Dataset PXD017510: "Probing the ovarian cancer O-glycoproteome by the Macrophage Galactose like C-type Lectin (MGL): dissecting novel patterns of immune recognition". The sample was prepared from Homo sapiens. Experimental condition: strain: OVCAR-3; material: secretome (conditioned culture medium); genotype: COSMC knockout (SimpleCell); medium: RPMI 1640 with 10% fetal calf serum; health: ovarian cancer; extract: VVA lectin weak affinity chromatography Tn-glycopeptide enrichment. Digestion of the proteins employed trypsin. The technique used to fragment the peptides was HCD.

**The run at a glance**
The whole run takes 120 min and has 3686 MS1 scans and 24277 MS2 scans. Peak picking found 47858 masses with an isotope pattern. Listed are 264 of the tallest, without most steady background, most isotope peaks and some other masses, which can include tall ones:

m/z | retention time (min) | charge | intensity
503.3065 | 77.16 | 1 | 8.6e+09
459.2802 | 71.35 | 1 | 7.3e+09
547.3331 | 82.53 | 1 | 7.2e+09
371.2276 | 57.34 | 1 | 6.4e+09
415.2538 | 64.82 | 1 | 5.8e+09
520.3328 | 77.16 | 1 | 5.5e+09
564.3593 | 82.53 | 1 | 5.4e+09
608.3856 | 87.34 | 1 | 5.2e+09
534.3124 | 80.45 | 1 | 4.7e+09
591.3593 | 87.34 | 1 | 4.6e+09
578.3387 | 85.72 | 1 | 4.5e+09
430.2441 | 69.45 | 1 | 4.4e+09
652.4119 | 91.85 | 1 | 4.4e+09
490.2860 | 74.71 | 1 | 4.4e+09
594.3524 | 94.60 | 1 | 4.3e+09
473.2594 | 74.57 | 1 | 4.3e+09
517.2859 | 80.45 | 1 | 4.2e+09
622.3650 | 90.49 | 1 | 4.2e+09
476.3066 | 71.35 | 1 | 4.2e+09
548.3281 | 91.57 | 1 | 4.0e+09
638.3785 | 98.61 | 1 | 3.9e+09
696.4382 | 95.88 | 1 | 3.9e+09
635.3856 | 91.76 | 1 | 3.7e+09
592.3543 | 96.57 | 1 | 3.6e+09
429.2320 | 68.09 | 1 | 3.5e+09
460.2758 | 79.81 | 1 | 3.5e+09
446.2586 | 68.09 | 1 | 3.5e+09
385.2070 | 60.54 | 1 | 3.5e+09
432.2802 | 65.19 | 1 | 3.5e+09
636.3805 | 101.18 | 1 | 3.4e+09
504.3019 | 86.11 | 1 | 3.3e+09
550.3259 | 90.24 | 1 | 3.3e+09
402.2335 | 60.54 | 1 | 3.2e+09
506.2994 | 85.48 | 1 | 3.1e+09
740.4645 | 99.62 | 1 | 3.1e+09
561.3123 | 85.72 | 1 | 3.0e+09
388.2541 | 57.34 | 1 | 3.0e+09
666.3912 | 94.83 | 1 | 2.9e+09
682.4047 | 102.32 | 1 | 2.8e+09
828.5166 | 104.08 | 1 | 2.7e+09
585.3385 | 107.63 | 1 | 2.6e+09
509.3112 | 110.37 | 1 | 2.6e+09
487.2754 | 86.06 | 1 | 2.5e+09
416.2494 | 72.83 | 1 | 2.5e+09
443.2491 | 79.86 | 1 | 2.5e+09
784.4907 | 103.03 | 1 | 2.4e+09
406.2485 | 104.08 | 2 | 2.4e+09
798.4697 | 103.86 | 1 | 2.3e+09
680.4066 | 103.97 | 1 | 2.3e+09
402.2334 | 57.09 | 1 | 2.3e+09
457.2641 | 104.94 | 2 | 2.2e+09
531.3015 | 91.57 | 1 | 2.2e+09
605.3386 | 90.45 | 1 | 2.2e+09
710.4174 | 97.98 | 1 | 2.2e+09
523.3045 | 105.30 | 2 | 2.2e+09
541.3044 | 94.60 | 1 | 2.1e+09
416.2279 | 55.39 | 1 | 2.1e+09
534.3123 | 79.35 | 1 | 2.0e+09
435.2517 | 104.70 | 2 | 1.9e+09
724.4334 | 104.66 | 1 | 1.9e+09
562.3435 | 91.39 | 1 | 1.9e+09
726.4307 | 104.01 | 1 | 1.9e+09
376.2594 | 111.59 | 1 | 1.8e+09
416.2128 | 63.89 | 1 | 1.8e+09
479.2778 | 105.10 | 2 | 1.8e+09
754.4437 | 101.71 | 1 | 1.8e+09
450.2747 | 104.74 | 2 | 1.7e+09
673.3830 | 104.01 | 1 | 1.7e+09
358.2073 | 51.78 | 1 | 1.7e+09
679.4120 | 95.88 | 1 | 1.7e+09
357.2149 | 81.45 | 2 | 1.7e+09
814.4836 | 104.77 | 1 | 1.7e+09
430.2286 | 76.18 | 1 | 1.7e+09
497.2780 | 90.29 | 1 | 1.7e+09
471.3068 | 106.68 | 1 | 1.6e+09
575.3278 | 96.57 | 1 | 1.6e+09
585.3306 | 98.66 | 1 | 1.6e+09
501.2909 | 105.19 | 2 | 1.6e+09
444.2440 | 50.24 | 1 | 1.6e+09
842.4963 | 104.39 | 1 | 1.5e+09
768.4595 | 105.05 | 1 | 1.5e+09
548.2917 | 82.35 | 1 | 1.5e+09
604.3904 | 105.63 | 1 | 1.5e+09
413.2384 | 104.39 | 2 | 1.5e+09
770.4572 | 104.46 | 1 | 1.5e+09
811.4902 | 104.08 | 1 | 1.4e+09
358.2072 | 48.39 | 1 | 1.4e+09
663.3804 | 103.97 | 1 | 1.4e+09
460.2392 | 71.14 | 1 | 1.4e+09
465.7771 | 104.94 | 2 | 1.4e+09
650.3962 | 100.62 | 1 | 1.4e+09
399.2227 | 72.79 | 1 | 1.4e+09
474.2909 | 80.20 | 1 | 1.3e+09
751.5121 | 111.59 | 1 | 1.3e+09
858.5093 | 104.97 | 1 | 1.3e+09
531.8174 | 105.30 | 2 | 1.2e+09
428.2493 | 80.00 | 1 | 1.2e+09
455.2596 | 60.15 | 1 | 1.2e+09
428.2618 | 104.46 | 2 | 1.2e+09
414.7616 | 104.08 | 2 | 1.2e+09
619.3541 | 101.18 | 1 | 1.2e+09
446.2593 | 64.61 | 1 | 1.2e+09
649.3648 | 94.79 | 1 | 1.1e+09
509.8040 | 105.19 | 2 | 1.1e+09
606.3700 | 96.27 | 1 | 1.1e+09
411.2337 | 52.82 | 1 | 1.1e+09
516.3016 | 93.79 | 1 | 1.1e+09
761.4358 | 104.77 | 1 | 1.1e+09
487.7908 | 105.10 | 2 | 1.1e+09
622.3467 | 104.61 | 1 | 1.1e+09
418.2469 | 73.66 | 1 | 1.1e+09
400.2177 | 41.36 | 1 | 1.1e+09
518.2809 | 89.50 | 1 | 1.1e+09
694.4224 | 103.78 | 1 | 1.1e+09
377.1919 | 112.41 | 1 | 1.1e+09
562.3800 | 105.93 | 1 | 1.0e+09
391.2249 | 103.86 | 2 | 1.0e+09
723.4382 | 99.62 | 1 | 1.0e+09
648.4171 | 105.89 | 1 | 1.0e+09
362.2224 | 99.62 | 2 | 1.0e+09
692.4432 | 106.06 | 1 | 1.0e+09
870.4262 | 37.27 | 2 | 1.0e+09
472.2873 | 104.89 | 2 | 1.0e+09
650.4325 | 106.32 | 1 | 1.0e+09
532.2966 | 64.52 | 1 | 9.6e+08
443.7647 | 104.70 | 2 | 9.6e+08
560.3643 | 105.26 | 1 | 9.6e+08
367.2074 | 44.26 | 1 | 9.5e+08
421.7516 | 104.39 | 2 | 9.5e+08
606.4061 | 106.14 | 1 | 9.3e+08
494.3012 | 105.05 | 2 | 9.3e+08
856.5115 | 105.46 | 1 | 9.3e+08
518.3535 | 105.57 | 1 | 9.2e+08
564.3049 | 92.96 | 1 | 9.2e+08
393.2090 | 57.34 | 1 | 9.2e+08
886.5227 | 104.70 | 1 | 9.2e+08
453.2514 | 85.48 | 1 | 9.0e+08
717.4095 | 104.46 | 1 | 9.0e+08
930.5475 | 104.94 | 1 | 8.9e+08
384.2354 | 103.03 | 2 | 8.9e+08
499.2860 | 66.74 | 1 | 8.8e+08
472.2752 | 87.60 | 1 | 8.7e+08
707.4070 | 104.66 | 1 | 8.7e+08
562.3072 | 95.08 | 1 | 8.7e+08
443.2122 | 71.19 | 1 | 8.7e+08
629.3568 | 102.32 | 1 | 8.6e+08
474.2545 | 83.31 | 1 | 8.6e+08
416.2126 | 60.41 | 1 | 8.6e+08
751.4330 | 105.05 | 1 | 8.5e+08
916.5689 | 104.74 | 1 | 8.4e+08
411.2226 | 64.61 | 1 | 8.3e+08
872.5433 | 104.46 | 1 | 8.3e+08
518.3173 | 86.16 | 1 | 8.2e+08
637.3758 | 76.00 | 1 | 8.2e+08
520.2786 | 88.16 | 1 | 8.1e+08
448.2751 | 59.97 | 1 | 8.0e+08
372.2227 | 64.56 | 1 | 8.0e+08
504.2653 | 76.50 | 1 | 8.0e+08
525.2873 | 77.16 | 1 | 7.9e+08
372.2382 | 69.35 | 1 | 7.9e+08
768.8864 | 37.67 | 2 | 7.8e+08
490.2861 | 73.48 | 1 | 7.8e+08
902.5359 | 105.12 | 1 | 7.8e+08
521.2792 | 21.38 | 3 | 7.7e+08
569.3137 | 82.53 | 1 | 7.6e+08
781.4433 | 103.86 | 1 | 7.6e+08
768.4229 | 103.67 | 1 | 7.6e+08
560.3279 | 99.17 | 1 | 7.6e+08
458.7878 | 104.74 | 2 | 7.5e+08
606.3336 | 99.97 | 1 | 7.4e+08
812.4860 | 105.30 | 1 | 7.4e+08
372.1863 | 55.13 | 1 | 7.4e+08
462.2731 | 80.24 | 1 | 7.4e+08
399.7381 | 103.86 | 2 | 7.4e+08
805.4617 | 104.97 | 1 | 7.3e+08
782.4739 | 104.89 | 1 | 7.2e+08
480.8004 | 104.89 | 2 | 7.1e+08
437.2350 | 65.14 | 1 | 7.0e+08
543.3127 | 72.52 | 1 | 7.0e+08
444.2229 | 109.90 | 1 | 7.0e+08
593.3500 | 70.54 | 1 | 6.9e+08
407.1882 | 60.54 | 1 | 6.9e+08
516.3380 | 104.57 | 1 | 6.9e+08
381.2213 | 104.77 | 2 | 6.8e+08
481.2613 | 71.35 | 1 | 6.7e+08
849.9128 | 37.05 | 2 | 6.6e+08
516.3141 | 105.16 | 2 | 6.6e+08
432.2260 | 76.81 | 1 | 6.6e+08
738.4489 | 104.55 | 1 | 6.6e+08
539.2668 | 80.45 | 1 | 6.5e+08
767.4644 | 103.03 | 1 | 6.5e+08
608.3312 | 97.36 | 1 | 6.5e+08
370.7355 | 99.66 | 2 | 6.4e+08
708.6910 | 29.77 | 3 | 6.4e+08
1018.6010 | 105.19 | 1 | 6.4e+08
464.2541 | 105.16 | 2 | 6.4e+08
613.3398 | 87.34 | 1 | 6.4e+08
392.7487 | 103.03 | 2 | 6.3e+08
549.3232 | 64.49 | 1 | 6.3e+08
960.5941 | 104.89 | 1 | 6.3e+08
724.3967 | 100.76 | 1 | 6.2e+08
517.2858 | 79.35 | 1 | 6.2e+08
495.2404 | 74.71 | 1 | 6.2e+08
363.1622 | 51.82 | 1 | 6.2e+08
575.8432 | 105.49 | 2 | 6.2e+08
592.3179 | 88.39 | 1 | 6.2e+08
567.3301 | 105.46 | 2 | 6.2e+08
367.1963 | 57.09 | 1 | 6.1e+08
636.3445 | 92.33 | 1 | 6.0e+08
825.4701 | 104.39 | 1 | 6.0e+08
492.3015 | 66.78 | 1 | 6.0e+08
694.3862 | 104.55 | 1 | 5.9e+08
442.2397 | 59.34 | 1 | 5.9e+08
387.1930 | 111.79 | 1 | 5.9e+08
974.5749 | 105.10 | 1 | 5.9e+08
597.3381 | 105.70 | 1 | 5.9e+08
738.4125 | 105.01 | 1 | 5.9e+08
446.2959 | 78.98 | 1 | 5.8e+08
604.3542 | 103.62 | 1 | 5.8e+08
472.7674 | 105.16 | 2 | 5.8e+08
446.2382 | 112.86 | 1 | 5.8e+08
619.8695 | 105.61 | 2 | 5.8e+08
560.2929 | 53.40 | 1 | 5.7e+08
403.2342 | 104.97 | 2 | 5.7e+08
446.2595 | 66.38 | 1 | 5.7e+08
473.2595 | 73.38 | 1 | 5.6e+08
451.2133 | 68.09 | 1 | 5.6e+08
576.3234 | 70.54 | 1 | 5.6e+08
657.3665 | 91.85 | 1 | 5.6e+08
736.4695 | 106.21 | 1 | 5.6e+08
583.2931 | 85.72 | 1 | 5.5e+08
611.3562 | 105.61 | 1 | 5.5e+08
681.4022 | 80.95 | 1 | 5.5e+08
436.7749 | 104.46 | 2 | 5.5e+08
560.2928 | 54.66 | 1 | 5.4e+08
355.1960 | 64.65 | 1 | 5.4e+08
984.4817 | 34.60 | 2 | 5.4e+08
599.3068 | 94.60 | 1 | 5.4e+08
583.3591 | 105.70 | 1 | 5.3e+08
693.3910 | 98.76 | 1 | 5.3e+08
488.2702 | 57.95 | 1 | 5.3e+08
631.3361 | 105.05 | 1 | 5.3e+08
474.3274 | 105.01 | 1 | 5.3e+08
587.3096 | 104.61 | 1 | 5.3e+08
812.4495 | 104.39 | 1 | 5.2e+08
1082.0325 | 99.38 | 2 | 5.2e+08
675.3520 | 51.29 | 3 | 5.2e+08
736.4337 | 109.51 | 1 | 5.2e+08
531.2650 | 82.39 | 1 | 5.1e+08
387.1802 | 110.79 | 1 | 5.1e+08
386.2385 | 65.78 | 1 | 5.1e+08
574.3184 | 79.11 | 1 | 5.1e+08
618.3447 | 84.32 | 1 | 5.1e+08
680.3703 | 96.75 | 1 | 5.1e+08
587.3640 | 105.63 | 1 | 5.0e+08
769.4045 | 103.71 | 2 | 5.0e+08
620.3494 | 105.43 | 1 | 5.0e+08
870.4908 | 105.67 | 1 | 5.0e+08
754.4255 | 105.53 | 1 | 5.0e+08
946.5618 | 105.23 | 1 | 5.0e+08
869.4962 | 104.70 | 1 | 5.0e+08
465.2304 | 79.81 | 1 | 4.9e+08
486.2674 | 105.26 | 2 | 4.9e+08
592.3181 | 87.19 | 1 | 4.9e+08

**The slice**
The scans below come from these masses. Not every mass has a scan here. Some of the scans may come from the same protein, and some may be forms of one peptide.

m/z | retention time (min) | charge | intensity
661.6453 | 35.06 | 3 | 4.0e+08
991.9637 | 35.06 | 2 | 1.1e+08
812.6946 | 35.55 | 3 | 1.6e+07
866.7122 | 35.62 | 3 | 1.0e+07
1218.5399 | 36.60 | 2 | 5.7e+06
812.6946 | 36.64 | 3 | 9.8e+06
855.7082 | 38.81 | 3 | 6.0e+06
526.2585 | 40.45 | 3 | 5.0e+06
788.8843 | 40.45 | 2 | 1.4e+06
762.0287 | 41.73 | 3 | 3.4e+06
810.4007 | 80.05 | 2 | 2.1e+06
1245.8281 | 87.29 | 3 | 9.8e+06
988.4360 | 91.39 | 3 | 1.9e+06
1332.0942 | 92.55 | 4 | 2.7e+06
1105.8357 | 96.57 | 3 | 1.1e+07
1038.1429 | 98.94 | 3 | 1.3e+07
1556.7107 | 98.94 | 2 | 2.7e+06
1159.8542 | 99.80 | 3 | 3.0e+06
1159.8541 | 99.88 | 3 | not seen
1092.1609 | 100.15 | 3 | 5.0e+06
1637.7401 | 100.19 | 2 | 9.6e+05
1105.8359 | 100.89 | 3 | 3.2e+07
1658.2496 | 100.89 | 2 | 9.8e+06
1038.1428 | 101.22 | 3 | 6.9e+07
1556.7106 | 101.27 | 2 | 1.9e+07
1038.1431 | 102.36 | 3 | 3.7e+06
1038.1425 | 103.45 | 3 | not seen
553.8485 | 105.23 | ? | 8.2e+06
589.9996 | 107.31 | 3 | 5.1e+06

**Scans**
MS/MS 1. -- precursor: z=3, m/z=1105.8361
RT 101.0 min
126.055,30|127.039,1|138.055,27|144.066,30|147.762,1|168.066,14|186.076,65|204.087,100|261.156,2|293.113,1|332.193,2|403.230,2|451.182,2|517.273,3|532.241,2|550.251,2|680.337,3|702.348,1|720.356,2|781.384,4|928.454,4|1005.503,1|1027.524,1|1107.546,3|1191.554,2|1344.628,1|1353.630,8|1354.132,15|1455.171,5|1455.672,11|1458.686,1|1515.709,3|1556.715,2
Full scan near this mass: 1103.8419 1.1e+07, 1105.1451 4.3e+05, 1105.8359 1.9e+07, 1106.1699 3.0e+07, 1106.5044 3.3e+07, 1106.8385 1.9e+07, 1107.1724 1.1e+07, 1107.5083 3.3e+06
Best candidate: GTYEVGLEDNIGSNTEVFTYNAANK plus O-linked sugar of composition HexNAc3 (+609.238 Da), site not determined, strong, 90%
Protein: Nidogen-2 (NID2, Q14112)
Fragment annotation: y2 = 261.156; y3 = 332.193; y4 = 403.230; y5 = 517.273; y6 = 680.337; y7 = 781.384; y8 = 928.454; y9 = 1027.524; y13 = 1458.686; y14 = 1515.709; b4 = 451.182; b5 = 550.251; b7 = 720.356; b11 = 1191.554; b5-H2O = 532.241; b7-H2O = 702.348; ox HexNAc fragment = 138.055; ox HexNAc fragment = 144.066; ox HexNAc-2H2O = 168.066; ox HexNAc-H2O = 186.076; ox HexNAc = 204.087; Y1++ = 1455.171; int(YE) = 293.113; Y1++ isotope = 1455.672

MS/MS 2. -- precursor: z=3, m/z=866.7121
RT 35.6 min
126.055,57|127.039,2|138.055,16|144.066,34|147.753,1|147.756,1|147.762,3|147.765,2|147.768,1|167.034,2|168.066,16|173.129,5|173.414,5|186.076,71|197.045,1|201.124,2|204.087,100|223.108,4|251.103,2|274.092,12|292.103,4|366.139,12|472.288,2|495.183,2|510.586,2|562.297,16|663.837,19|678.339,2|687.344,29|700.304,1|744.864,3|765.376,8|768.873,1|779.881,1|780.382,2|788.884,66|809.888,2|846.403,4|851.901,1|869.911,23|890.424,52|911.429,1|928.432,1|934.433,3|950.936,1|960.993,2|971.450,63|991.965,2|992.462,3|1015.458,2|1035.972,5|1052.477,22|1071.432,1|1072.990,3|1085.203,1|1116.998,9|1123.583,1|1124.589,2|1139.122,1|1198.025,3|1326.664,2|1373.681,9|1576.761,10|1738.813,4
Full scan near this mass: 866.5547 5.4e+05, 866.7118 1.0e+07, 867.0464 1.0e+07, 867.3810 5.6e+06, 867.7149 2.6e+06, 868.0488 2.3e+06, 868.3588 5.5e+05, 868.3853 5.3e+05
Best candidate: no peptide assigned

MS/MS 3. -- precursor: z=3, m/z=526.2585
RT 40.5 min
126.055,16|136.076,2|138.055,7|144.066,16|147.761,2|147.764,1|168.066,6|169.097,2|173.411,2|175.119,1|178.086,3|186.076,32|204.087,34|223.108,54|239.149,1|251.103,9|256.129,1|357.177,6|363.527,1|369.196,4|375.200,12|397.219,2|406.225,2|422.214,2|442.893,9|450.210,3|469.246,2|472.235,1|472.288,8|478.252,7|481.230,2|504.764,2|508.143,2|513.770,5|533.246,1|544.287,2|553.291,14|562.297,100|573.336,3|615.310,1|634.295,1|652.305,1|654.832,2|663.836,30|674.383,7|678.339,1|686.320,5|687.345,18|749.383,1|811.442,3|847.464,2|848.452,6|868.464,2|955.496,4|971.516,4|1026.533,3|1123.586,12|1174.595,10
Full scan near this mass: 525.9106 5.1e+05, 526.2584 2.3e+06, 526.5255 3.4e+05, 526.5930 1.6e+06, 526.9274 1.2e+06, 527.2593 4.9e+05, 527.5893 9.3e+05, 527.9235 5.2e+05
Best candidate: SYPASGHTTPLSR with O-linked sugar of composition HexNAc1 (+203.079 Da) (unlocalised), strong, 90%
Protein: Nidogen-2 (NID2, Q14112)
Fragment annotation: y1 = 175.119; y4 = 472.288; y5 = 573.336; y6 = 674.383; y7 = 811.442; y7++ = 406.225; y8 = 868.464; y9 = 955.496; y9++ = 478.252; y10 = 1026.533; y10++ = 513.770; y11 = 1123.586; y11++ = 562.297; y11+++ = 375.200; b2 = 251.103; y7-H2O++ = 397.219; y9-H2O++ = 469.246; y10-H2O++ = 504.764; y11-H2O++ = 553.291; a2 = 223.108; ox HexNAc fragment = 138.055; ox HexNAc fragment = 144.066; ox HexNAc-2H2O = 168.066; ox HexNAc-H2O = 186.076; ox HexNAc = 204.087; Y0++ = 687.345; int(PA) = 169.097; int(PAS) = 256.129; int(PASGH) = 450.210; immonium Y = 136.076

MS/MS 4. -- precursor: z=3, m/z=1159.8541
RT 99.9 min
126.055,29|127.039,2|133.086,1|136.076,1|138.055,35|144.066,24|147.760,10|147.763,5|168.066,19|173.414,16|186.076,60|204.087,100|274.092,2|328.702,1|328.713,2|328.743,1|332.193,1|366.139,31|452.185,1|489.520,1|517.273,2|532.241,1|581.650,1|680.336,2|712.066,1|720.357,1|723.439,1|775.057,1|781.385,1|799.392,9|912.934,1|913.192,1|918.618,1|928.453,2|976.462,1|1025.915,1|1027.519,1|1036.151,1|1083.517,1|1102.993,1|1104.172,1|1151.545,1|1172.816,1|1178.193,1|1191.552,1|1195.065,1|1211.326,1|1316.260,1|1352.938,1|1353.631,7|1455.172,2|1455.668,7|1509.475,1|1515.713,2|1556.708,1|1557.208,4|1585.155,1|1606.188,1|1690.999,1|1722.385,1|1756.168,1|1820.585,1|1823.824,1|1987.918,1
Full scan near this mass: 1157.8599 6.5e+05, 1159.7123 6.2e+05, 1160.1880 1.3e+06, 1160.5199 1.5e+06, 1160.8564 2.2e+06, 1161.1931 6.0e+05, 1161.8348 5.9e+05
Best candidate: unknown

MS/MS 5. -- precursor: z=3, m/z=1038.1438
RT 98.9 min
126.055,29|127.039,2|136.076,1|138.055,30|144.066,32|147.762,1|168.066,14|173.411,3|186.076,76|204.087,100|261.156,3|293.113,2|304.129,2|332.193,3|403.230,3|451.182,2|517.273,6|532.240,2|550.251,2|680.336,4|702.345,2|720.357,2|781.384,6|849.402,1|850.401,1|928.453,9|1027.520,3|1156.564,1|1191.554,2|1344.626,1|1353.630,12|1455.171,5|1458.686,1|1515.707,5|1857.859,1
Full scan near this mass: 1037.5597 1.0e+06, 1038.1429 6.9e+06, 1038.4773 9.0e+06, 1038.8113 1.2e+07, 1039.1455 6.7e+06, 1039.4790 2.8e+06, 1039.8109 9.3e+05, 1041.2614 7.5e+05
Best candidate: GTYEVGLEDNIGSNTEVFTYNAANK, carrying O-linked sugar of composition HexNAc2 (+406.159 Da) at an undetermined site, strong, 90%
Protein: Nidogen-2 (NID2, Q14112)
Fragment annotation: y2 = 261.156; y3 = 332.193; y4 = 403.230; y5 = 517.273; y6 = 680.336; y7 = 781.384; y8 = 928.453; y9 = 1027.520; y10 = 1156.564; y13 = 1458.686; y14 = 1515.707; y17 = 1857.859; b4 = 451.182; b5 = 550.251; b7 = 720.357; b8 = 849.402; b11 = 1191.554; b3-H2O = 304.129; b5-H2O = 532.240; b7-H2O = 702.345; ox HexNAc fragment = 138.055; ox HexNAc fragment = 144.066; ox HexNAc-2H2O = 168.066; ox HexNAc-H2O = 186.076; ox HexNAc = 204.087; Y1++ = 1455.171; int(YE) = 293.113; immonium Y = 136.076; b8 isotope = 850.401

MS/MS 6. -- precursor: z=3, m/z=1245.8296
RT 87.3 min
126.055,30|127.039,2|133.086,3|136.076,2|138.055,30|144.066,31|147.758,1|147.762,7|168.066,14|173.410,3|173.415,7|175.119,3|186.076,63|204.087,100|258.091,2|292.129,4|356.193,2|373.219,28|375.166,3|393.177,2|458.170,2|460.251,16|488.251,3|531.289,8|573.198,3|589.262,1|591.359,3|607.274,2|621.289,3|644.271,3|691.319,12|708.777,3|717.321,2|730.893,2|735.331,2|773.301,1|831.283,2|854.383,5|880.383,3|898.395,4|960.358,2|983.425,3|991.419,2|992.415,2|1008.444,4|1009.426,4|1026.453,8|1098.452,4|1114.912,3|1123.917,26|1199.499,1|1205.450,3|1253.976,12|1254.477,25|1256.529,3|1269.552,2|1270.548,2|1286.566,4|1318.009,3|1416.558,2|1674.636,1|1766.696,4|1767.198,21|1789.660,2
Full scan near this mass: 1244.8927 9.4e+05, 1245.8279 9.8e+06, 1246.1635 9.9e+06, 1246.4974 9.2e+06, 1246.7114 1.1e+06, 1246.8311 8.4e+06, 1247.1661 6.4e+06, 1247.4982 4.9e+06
Best candidate: YQTIDNYQPYPC[+57.0215]AEDEEC[+57.0215]GTDEYC[+57.0215]ASPTR with O-linked sugar of composition HexNAc1 (+203.079 Da); the site is not settled, strong, 90%
Protein: Dickkopf-related protein 1 (DKK1, O94907)
Fragment annotation: y1 = 175.119; y3 = 373.219; y4 = 460.251; y5 = 531.289; y6 = 691.319; y7 = 854.383; y8 = 983.425; y9 = 1098.452; y10 = 1199.499; y11 = 1256.529; y12 = 1416.558; y12++ = 708.777; y13++ = 773.301; y14 = 1674.636; y15 = 1789.660; y19++ = 1123.917; y20++ = 1205.450; y21++ = 1253.976; y22++ = 1318.009; b2 = 292.129; b3 = 393.177; b5 = 621.289; b6 = 735.331; b7 = 898.395; b8 = 1026.453; b10 = 1286.566; y3-NH3 = 356.193; y19-H2O++ = 1114.912; b3-H2O = 375.166; b4-H2O = 488.251; b6-H2O = 717.321; b7-H2O = 880.383; b8-H2O = 1008.444; b8-NH3 = 1009.426; b10-NH3 = 1269.552; ox HexNAc fragment = 138.055; ox HexNAc fragment = 144.066; ox HexNAc-2H2O = 168.066; ox HexNAc-H2O = 186.076; ox HexNAc = 204.087; Y0++ = 1766.696; int(PC[+57.0215]) = 258.091; int(PC[+57.0215]AE) = 458.170; int(PC[+57.0215]AED) = 573.198; immonium Y = 136.076; y21++ isotope = 1254.477; b10-NH3 isotope = 1270.548

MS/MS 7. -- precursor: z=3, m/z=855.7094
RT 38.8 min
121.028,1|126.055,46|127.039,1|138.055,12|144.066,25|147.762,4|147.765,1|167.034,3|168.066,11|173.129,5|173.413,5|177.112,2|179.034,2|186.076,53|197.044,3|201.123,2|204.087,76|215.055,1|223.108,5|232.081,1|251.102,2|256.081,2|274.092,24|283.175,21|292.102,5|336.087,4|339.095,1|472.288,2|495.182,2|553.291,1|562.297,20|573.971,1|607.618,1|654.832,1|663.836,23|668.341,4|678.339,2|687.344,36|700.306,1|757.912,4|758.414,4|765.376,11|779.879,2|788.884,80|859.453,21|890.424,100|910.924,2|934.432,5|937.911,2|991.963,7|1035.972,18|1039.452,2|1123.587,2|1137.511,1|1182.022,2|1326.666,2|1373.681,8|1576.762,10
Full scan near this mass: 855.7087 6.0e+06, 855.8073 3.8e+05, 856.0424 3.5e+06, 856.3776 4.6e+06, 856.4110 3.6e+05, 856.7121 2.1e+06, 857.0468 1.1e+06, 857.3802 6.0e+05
Best candidate: unidentified

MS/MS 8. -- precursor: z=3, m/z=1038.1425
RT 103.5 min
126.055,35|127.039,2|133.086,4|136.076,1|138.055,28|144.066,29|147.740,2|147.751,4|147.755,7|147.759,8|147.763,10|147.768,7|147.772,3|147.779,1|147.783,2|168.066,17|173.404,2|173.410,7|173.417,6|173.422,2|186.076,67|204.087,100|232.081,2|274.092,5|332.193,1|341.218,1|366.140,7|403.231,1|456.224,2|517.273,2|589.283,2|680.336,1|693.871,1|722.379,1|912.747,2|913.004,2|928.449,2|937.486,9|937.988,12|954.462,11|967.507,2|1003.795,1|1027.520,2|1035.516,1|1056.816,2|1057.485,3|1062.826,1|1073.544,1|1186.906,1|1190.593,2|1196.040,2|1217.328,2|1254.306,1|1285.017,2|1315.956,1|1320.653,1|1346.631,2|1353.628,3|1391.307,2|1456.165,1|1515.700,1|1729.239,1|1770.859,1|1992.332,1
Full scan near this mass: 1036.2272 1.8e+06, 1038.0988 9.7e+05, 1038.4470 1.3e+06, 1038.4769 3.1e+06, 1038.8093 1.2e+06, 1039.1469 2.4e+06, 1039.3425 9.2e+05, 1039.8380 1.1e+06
Best candidate: no reliable match

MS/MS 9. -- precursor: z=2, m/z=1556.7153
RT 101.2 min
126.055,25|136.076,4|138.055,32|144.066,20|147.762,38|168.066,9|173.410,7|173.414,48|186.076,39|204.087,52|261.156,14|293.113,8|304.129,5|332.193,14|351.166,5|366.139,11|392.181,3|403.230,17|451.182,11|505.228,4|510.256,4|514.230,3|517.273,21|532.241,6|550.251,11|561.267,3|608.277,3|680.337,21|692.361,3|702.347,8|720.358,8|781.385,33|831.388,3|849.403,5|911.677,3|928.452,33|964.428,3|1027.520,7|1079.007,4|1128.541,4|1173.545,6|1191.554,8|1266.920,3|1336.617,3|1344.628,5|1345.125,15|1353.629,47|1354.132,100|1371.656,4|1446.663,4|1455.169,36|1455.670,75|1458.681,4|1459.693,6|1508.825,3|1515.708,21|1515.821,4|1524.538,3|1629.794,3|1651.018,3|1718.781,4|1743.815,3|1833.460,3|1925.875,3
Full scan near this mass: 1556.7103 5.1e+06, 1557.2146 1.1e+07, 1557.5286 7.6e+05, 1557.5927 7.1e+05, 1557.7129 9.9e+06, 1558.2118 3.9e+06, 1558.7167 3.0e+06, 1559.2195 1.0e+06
Best candidate: GTYEVGLEDNIGS[+203.0794]NT[+203.0794]EVFTYNAANK, weak, 40% or GTYEVGLEDNIGSN[+203.0794]T[+203.0794]EVFTYNAANK, very weak, 30% or GTYEVGLEDNIGS[+203.0794]N[+203.0794]TEVFTYNAANK, very weak, 15%
Too few site-determining ions to place the modification firmly.
Protein: Nidogen-2 (NID2, Q14112)
Fragment annotation, assuming the first: y2 = 261.156; y3 = 332.193; y4 = 403.230; y5 = 517.273; y6 = 680.337; y7 = 781.385; y8 = 928.452; y9 = 1027.520; b4 = 451.182; b5 = 550.251; b7 = 720.358; b8 = 849.403; b9 = 964.428; b11 = 1191.554; b3-H2O = 304.129; b5-H2O = 532.241; b7-H2O = 702.347; b8-H2O = 831.388; b11-H2O = 1173.545; a7 = 692.361; int(YEV) = 392.181; immonium Y = 136.076

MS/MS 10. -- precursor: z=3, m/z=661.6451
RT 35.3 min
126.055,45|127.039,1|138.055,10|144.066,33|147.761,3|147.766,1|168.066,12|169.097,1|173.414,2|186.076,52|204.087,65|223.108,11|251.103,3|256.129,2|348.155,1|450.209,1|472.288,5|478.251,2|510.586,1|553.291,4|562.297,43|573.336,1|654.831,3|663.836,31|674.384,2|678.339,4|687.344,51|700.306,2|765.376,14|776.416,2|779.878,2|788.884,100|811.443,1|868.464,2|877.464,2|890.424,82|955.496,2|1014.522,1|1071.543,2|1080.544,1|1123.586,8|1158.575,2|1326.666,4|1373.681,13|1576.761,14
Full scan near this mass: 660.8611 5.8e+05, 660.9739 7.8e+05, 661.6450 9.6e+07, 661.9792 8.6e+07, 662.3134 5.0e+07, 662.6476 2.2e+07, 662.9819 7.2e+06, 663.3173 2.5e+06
Best candidate: SYPASGHTTPLSR with O-linked sugar of composition HexNAc3 (+609.238 Da); the site is not settled, strong, 90%
Protein: Nidogen-2 (NID2, Q14112)
Fragment annotation: y4 = 472.288; y5 = 573.336; y6 = 674.384; y7 = 811.443; y8 = 868.464; y9 = 955.496; y9++ = 478.251; y11 = 1123.586; y11++ = 562.297; b2 = 251.103; b3 = 348.155; b7 = 700.306; y11-H2O++ = 553.291; a2 = 223.108; ox HexNAc fragment = 138.055; ox HexNAc fragment = 144.066; ox HexNAc-2H2O = 168.066; ox HexNAc-H2O = 186.076; ox HexNAc = 204.087; Y0++ = 687.344; Y1++ = 788.884; Y0 = 1373.681; Y1 = 1576.761; int(PA) = 169.097; int(PAS) = 256.129; int(PASGH) = 450.209

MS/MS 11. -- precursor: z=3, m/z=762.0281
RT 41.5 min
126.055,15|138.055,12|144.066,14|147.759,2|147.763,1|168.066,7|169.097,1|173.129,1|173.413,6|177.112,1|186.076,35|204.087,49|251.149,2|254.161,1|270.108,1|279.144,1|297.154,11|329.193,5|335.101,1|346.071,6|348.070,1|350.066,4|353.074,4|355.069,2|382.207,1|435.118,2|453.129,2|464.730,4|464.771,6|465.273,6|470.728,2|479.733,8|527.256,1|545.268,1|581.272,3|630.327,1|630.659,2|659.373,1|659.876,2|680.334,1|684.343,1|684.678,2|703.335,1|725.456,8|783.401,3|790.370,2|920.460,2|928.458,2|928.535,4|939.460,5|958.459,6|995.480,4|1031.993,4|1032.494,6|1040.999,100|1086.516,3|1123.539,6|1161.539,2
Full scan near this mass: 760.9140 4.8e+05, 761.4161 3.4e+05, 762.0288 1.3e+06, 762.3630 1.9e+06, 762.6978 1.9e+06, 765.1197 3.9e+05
Best candidate: no peptide assigned

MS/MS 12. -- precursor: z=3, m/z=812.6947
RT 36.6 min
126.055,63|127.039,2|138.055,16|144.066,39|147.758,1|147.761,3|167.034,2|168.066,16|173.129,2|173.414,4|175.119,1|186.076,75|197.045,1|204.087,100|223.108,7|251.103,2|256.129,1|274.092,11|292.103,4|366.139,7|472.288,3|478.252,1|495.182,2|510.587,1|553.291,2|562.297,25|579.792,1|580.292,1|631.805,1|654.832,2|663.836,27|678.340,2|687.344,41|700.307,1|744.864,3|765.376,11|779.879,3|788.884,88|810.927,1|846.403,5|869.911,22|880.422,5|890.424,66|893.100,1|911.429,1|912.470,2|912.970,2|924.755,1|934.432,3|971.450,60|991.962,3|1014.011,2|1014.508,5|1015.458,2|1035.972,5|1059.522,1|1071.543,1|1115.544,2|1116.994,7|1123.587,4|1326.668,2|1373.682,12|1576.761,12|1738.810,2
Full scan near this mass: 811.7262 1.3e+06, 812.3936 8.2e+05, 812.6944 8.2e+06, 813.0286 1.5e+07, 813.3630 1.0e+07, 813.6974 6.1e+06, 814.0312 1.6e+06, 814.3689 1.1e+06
Best candidate: SYPASGHTTPLSR and O-linked sugar of composition HexNAc3Hex1NeuAc1 (+1062.386 Da), position not fixed by the fragments, strong, 90%
Protein: Nidogen-2 (NID2, Q14112)
Fragment annotation: y1 = 175.119; y4 = 472.288; y9++ = 478.252; y11 = 1123.587; y11++ = 562.297; b2 = 251.103; b7 = 700.307; y11-H2O++ = 553.291; a2 = 223.108; ox HexNAc fragment = 138.055; ox HexNAc fragment = 144.066; ox HexNAc-2H2O = 168.066; ox HexNAc-H2O = 186.076; ox HexNAc = 204.087; ox NeuAc-H2O = 274.092; ox NeuAc = 292.103; ox HexHexNAc = 366.139; Y0++ = 687.344; Y1++ = 788.884; Y0 = 1373.682; Y1 = 1576.761; int(PAS) = 256.129

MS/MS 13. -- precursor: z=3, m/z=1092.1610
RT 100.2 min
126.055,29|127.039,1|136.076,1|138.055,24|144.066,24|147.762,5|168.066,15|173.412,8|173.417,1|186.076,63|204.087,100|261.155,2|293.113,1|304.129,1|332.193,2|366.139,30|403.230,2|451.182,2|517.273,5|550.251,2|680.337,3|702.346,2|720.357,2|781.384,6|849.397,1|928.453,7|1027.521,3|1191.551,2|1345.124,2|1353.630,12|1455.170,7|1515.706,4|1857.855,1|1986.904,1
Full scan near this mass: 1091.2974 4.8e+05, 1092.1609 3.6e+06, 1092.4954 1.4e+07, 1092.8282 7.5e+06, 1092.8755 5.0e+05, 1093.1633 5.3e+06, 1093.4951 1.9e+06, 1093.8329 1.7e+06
Best candidate: GTYEVGLEDNIGSNTEVFTYNAANK with O-linked sugar of composition HexNAc2Hex1 (+568.212 Da) (unlocalised), strong, 90%
Protein: Nidogen-2 (NID2, Q14112)
Fragment annotation: y2 = 261.155; y3 = 332.193; y4 = 403.230; y5 = 517.273; y6 = 680.337; y7 = 781.384; y8 = 928.453; y9 = 1027.521; y14 = 1515.706; y17 = 1857.855; y18 = 1986.904; b4 = 451.182; b5 = 550.251; b7 = 720.357; b8 = 849.397; b11 = 1191.551; b3-H2O = 304.129; b7-H2O = 702.346; ox HexNAc fragment = 138.055; ox HexNAc fragment = 144.066; ox HexNAc-2H2O = 168.066; ox HexNAc-H2O = 186.076; ox HexNAc = 204.087; ox HexHexNAc = 366.139; Y1++ = 1455.170; int(YE) = 293.113; immonium Y = 136.076

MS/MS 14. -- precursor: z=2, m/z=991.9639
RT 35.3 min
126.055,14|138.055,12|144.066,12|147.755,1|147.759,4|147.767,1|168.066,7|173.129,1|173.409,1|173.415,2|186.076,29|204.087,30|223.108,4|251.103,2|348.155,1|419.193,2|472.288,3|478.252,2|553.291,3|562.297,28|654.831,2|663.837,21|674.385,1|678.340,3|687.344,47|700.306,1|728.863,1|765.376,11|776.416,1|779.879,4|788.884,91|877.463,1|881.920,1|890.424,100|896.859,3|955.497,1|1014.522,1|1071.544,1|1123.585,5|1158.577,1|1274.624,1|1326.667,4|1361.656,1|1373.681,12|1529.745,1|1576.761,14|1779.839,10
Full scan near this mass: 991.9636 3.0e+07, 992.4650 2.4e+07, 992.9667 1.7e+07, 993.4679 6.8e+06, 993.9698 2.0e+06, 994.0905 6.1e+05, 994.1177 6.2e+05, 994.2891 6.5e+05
Best candidate: SYPASGHTTPLSR with O-linked sugar of composition HexNAc3 (+609.238 Da); the site is not settled, strong, 90%
Protein: Nidogen-2 (NID2, Q14112)
Fragment annotation: y4 = 472.288; y6 = 674.385; y9 = 955.497; y9++ = 478.252; y11 = 1123.585; y11++ = 562.297; b2 = 251.103; b3 = 348.155; b4 = 419.193; b7 = 700.306; y11-H2O++ = 553.291; a2 = 223.108; ox HexNAc fragment = 138.055; ox HexNAc fragment = 144.066; ox HexNAc-2H2O = 168.066; ox HexNAc-H2O = 186.076; ox HexNAc = 204.087; Y0++ = 687.344; Y1++ = 788.884; Y0 = 1373.681; Y1 = 1576.761

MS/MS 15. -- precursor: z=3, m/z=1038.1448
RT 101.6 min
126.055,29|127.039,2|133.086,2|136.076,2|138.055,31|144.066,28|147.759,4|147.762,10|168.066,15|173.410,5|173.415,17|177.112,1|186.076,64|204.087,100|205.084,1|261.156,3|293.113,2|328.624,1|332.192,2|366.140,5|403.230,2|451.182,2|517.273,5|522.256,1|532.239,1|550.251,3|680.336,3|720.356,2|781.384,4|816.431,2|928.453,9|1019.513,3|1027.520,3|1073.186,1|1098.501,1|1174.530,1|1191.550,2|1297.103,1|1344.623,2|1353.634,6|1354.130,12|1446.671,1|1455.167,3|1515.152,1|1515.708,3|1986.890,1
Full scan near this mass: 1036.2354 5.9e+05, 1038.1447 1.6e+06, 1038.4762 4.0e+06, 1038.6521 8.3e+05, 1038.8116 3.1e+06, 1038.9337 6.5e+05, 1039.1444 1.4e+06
Best candidate: GTYEVGLEDNIGS[+203.0794]NT[+203.0794]EVFTYNAANK, very weak, 20% or GTYEVGLEDNIGSN[+203.0794]T[+203.0794]EVFTYNAANK, very weak, 10% or GTYEVGLEDNIGS[+203.0794]N[+203.0794]TEVFTYNAANK, very weak, 10%
Too few site-determining ions to place the modification firmly.
Protein: Nidogen-2 (NID2, Q14112), if the peptide is right
Fragment annotation, assuming the first: y2 = 261.156; y3 = 332.192; y4 = 403.230; y5 = 517.273; y6 = 680.336; y7 = 781.384; y8 = 928.453; y9 = 1027.520; b4 = 451.182; b5 = 550.251; b7 = 720.356; b11 = 1191.550; b5-H2O = 532.239; b11-NH3 = 1174.530; a5 = 522.256; immonium Y = 136.076

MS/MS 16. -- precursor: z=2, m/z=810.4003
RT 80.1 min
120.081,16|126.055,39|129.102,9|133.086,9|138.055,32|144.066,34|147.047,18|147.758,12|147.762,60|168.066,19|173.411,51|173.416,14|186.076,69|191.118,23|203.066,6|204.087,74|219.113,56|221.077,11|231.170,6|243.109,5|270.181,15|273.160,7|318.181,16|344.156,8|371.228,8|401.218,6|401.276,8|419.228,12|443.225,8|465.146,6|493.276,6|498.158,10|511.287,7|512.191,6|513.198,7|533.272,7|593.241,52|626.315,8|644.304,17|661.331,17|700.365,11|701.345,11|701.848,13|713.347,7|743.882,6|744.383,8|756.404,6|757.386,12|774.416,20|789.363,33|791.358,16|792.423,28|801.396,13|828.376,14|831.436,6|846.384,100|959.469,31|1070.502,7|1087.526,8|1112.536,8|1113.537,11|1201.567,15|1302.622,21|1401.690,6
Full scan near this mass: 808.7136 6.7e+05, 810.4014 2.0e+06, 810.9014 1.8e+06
Best candidate: FAVTNQIGPVKEDSD, very strong, 99%
Protein: Nidogen-2 (NID2, Q14112)
Fragment annotation: y2 = 221.077; y4 = 465.146; y5 = 593.241; y7 = 789.363; y8 = 846.384; y9 = 959.469; y10 = 1087.526; y11 = 1201.567; y12 = 1302.622; y13 = 1401.690; y13++ = 701.345; b2 = 219.113; b3 = 318.181; b4 = 419.228; b5 = 533.272; b6 = 661.331; b7 = 774.416; b8 = 831.436; b13++ = 700.365; b14++ = 743.882; y2-H2O = 203.066; y8-H2O = 828.376; y10-NH3 = 1070.502; b4-H2O = 401.218; b6-NH3 = 644.304; b7-H2O = 756.404; b7-NH3 = 757.386; a2 = 191.118; parent-H2O++ = 801.396; int(NQ) = 243.109; int(TNQ) = 344.156; int(VTNQ) = 443.225; immonium F = 120.081; y13++ isotope = 701.848; b14++ isotope = 744.383

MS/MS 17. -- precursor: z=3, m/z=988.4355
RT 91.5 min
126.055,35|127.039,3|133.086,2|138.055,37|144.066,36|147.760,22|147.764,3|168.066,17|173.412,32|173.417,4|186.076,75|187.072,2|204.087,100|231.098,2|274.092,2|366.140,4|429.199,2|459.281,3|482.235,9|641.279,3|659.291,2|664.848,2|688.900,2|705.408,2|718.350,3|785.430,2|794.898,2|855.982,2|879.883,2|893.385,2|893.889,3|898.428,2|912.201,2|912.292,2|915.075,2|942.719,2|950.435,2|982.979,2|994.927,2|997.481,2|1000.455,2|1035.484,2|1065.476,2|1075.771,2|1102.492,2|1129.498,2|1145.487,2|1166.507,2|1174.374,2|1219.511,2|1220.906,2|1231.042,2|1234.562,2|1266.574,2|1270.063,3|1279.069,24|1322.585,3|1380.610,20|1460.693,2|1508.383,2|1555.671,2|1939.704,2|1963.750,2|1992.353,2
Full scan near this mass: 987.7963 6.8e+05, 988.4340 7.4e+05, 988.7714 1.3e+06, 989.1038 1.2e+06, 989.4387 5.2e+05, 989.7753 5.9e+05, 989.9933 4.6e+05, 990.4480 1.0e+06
Best candidate: GEIEETIT[+203.0794]ES[+203.0794]FGNDHSTLDGYSR, very weak, 15% or GEIEETIT[+203.0794]ESFGN[+203.0794]DHSTLDGYSR, very weak, 15%
Too few site-determining ions to place the modification firmly.
Protein: Dickkopf-related protein 1 (DKK1, O94907), if the peptide is right
Fragment annotation, assuming the first: y4 = 482.235; y8 = 898.428; y9 = 1035.484; y14++ = 879.883; b2 = 187.072; b4 = 429.199; b6 = 659.291; b20++ = 1270.063; y21-NH3++ = 1380.610; b6-H2O = 641.279

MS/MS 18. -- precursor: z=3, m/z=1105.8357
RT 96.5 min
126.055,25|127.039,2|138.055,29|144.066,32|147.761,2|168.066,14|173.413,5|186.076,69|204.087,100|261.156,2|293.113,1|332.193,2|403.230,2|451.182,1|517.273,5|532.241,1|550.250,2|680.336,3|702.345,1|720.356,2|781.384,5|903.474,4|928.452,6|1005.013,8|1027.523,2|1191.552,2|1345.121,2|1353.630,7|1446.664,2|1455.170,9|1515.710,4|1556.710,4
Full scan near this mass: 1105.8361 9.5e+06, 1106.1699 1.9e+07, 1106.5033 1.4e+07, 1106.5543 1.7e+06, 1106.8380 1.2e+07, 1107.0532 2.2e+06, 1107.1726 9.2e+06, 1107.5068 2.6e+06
Best candidate: GTYEVGLEDNIGSNTEVFTYNAANK and O-linked sugar of composition HexNAc3 (+609.238 Da), position not fixed by the fragments, strong, 90%
Protein: Nidogen-2 (NID2, Q14112)
Fragment annotation: y2 = 261.156; y3 = 332.193; y4 = 403.230; y5 = 517.273; y6 = 680.336; y7 = 781.384; y8 = 928.452; y9 = 1027.523; y14 = 1515.710; b4 = 451.182; b5 = 550.250; b7 = 720.356; b11 = 1191.552; b5-H2O = 532.241; b7-H2O = 702.345; ox HexNAc fragment = 138.055; ox HexNAc fragment = 144.066; ox HexNAc-2H2O = 168.066; ox HexNAc-H2O = 186.076; ox HexNAc = 204.087; Y1++ = 1455.170; int(YE) = 293.113

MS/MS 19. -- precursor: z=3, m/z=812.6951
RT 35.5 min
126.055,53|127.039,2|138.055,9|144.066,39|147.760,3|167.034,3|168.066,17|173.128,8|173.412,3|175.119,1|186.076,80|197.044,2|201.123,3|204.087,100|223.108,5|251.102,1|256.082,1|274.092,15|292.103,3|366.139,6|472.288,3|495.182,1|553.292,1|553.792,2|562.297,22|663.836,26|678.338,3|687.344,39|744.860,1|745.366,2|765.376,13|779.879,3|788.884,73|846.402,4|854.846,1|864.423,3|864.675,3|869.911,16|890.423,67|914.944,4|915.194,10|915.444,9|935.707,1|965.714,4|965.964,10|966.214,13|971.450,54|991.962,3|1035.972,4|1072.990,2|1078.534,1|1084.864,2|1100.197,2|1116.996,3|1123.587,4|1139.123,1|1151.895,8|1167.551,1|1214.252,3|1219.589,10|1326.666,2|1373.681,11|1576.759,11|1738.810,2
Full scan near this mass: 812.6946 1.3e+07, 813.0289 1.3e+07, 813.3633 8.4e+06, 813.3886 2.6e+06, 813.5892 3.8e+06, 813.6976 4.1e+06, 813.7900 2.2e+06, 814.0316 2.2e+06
Best candidate: no peptide assigned

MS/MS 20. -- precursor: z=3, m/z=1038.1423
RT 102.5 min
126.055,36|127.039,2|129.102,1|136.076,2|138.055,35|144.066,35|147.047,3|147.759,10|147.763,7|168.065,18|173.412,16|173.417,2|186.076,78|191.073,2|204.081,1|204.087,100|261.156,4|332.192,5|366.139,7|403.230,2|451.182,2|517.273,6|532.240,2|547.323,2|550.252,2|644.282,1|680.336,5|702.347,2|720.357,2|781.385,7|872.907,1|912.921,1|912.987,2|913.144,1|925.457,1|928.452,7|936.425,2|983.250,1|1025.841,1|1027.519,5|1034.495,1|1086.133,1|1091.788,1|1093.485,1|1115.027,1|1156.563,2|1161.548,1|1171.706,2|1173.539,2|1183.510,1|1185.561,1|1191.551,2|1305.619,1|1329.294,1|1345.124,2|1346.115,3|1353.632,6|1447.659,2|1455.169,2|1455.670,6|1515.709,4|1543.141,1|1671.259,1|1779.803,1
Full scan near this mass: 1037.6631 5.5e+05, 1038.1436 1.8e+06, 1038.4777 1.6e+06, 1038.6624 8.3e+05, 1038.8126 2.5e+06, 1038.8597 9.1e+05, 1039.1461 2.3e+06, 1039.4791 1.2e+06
Best candidate: GTYEVGLEDNIGS[+203.0794]NT[+203.0794]EVFTYNAANK, very weak, 20% or GTYEVGLEDNIGSN[+203.0794]T[+203.0794]EVFTYNAANK, very weak, 10% or GTYEVGLEDNIGS[+203.0794]N[+203.0794]TEVFTYNAANK, very weak, 10%
Too few site-determining ions to place the modification firmly.
Protein: Nidogen-2 (NID2, Q14112), if the peptide is right
Fragment annotation, assuming the first: y2 = 261.156; y3 = 332.192; y4 = 403.230; y5 = 517.273; y6 = 680.336; y7 = 781.385; y8 = 928.452; y9 = 1027.519; y10 = 1156.563; b4 = 451.182; b5 = 550.252; b7 = 720.357; b11 = 1191.551; y1-H2O = 129.102; b5-H2O = 532.240; b7-H2O = 702.347; b11-H2O = 1173.539; immonium Y = 136.076

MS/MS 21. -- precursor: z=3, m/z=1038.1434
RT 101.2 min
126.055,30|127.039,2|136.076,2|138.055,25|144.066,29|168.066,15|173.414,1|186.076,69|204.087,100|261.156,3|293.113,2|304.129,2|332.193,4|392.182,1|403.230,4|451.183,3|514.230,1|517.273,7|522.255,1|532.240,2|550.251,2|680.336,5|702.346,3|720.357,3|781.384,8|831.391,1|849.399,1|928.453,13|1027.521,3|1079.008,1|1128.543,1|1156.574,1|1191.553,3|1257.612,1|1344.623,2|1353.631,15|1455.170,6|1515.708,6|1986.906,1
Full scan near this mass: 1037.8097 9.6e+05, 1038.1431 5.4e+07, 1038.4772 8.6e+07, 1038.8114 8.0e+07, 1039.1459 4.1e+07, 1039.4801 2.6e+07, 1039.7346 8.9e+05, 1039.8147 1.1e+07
Best candidate: GTYEVGLEDNIGSNTEVFTYNAANK with O-linked sugar of composition HexNAc2 (+406.159 Da) (unlocalised), strong, 90%
Protein: Nidogen-2 (NID2, Q14112)
Fragment annotation: y2 = 261.156; y3 = 332.193; y4 = 403.230; y5 = 517.273; y6 = 680.336; y7 = 781.384; y8 = 928.453; y9 = 1027.521; y10 = 1156.574; y11 = 1257.612; y14 = 1515.708; y18 = 1986.906; y20++ = 1079.008; y21++ = 1128.543; b4 = 451.183; b5 = 550.251; b7 = 720.357; b8 = 849.399; b11 = 1191.553; b3-H2O = 304.129; b5-H2O = 532.240; b7-H2O = 702.346; b8-H2O = 831.391; a5 = 522.255; ox HexNAc fragment = 138.055; ox HexNAc fragment = 144.066; ox HexNAc-2H2O = 168.066; ox HexNAc-H2O = 186.076; ox HexNAc = 204.087; Y1++ = 1455.170; int(YE) = 293.113; int(YEV) = 392.182; immonium Y = 136.076

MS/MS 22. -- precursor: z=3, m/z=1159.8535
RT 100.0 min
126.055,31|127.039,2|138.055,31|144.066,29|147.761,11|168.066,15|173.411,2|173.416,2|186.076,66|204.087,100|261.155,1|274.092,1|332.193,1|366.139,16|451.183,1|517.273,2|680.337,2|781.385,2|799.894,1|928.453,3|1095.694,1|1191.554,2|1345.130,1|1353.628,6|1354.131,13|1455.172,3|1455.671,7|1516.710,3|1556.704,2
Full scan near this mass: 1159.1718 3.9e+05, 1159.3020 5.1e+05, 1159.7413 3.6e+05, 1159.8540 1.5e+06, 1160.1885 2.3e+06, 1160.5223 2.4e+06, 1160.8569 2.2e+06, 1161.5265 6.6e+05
Best candidate: no reliable match

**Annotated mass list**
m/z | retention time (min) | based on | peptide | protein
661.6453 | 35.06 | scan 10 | SYPASGHTTPLSR and O-linked sugar of composition HexNAc3 (+609.238 Da), position not fixed by the fragments | NID2
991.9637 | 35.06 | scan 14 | SYPASGHTTPLSR, carrying O-linked sugar of composition HexNAc3 (+609.238 Da) at an undetermined site | NID2
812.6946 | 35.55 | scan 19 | unassigned | -
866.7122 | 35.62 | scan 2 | unassigned | -
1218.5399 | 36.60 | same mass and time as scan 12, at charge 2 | SYPASGHTTPLSR with O-linked sugar of composition HexNAc3Hex1NeuAc1 (+1062.386 Da); the site is not settled | NID2
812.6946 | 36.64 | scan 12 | SYPASGHTTPLSR with O-linked sugar of composition HexNAc3Hex1NeuAc1 (+1062.386 Da); the site is not settled | NID2
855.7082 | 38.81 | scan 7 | unassigned | -
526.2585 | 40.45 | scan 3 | SYPASGHTTPLSR plus O-linked sugar of composition HexNAc1 (+203.079 Da), site not determined | NID2
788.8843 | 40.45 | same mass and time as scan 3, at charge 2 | SYPASGHTTPLSR plus O-linked sugar of composition HexNAc1 (+203.079 Da), site not determined | NID2
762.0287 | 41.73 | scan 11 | unassigned | -
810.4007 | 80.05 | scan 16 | FAVTNQIGPVKEDSD | NID2
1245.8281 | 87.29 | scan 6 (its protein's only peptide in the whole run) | YQTIDNYQPYPC[+57.0215]AEDEEC[+57.0215]GTDEYC[+57.0215]ASPTR + O-linked sugar of composition HexNAc1 (+203.079 Da) (site open) | DKK1 (rests on one peptide)
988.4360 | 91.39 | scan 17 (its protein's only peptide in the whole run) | GEIEETIT[+203.0794]ES[+203.0794]FGNDHSTLDGYSR (only a guess) | DKK1, if the peptide is right (rests on one peptide)
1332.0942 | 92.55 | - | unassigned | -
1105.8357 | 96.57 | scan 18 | GTYEVGLEDNIGSNTEVFTYNAANK + O-linked sugar of composition HexNAc3 (+609.238 Da) (site open) | NID2
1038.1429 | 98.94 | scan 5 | GTYEVGLEDNIGSNTEVFTYNAANK, carrying O-linked sugar of composition HexNAc2 (+406.159 Da) at an undetermined site | NID2
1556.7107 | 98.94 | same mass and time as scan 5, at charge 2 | GTYEVGLEDNIGSNTEVFTYNAANK, carrying O-linked sugar of composition HexNAc2 (+406.159 Da) at an undetermined site | NID2
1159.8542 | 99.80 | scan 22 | unassigned | -
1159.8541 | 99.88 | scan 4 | unassigned | -
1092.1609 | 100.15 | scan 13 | GTYEVGLEDNIGSNTEVFTYNAANK, carrying O-linked sugar of composition HexNAc2Hex1 (+568.212 Da) at an undetermined site | NID2
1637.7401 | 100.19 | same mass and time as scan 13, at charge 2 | GTYEVGLEDNIGSNTEVFTYNAANK + O-linked sugar of composition HexNAc2Hex1 (+568.212 Da) (site open) | NID2
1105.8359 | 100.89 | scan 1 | GTYEVGLEDNIGSNTEVFTYNAANK + O-linked sugar of composition HexNAc3 (+609.238 Da) (site open) | NID2
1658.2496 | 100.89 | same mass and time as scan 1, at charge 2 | GTYEVGLEDNIGSNTEVFTYNAANK with O-linked sugar of composition HexNAc3 (+609.238 Da) (unlocalised) | NID2
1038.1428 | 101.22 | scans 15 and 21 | GTYEVGLEDNIGSNTEVFTYNAANK + O-linked sugar of composition HexNAc2 (+406.159 Da) (site open) | NID2
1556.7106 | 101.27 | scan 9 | GTYEVGLEDNIGS[+203.0794]NT[+203.0794]EVFTYNAANK (site uncertain) | NID2
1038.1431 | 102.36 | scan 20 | GTYEVGLEDNIGS[+203.0794]NT[+203.0794]EVFTYNAANK (only a guess) | NID2, if the peptide is right
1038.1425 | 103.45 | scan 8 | unassigned | -
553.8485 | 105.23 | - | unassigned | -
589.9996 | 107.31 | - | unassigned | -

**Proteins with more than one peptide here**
- Scans 1, 3, 5, 9, 10, 12, 13, 14, 16, 18 and 21: 3 peptides of Nidogen-2 (NID2, Q14112). These scans cover residues 448-485 and 742-756 of its 1375 residues. Scans 15 and 20 may belong here too.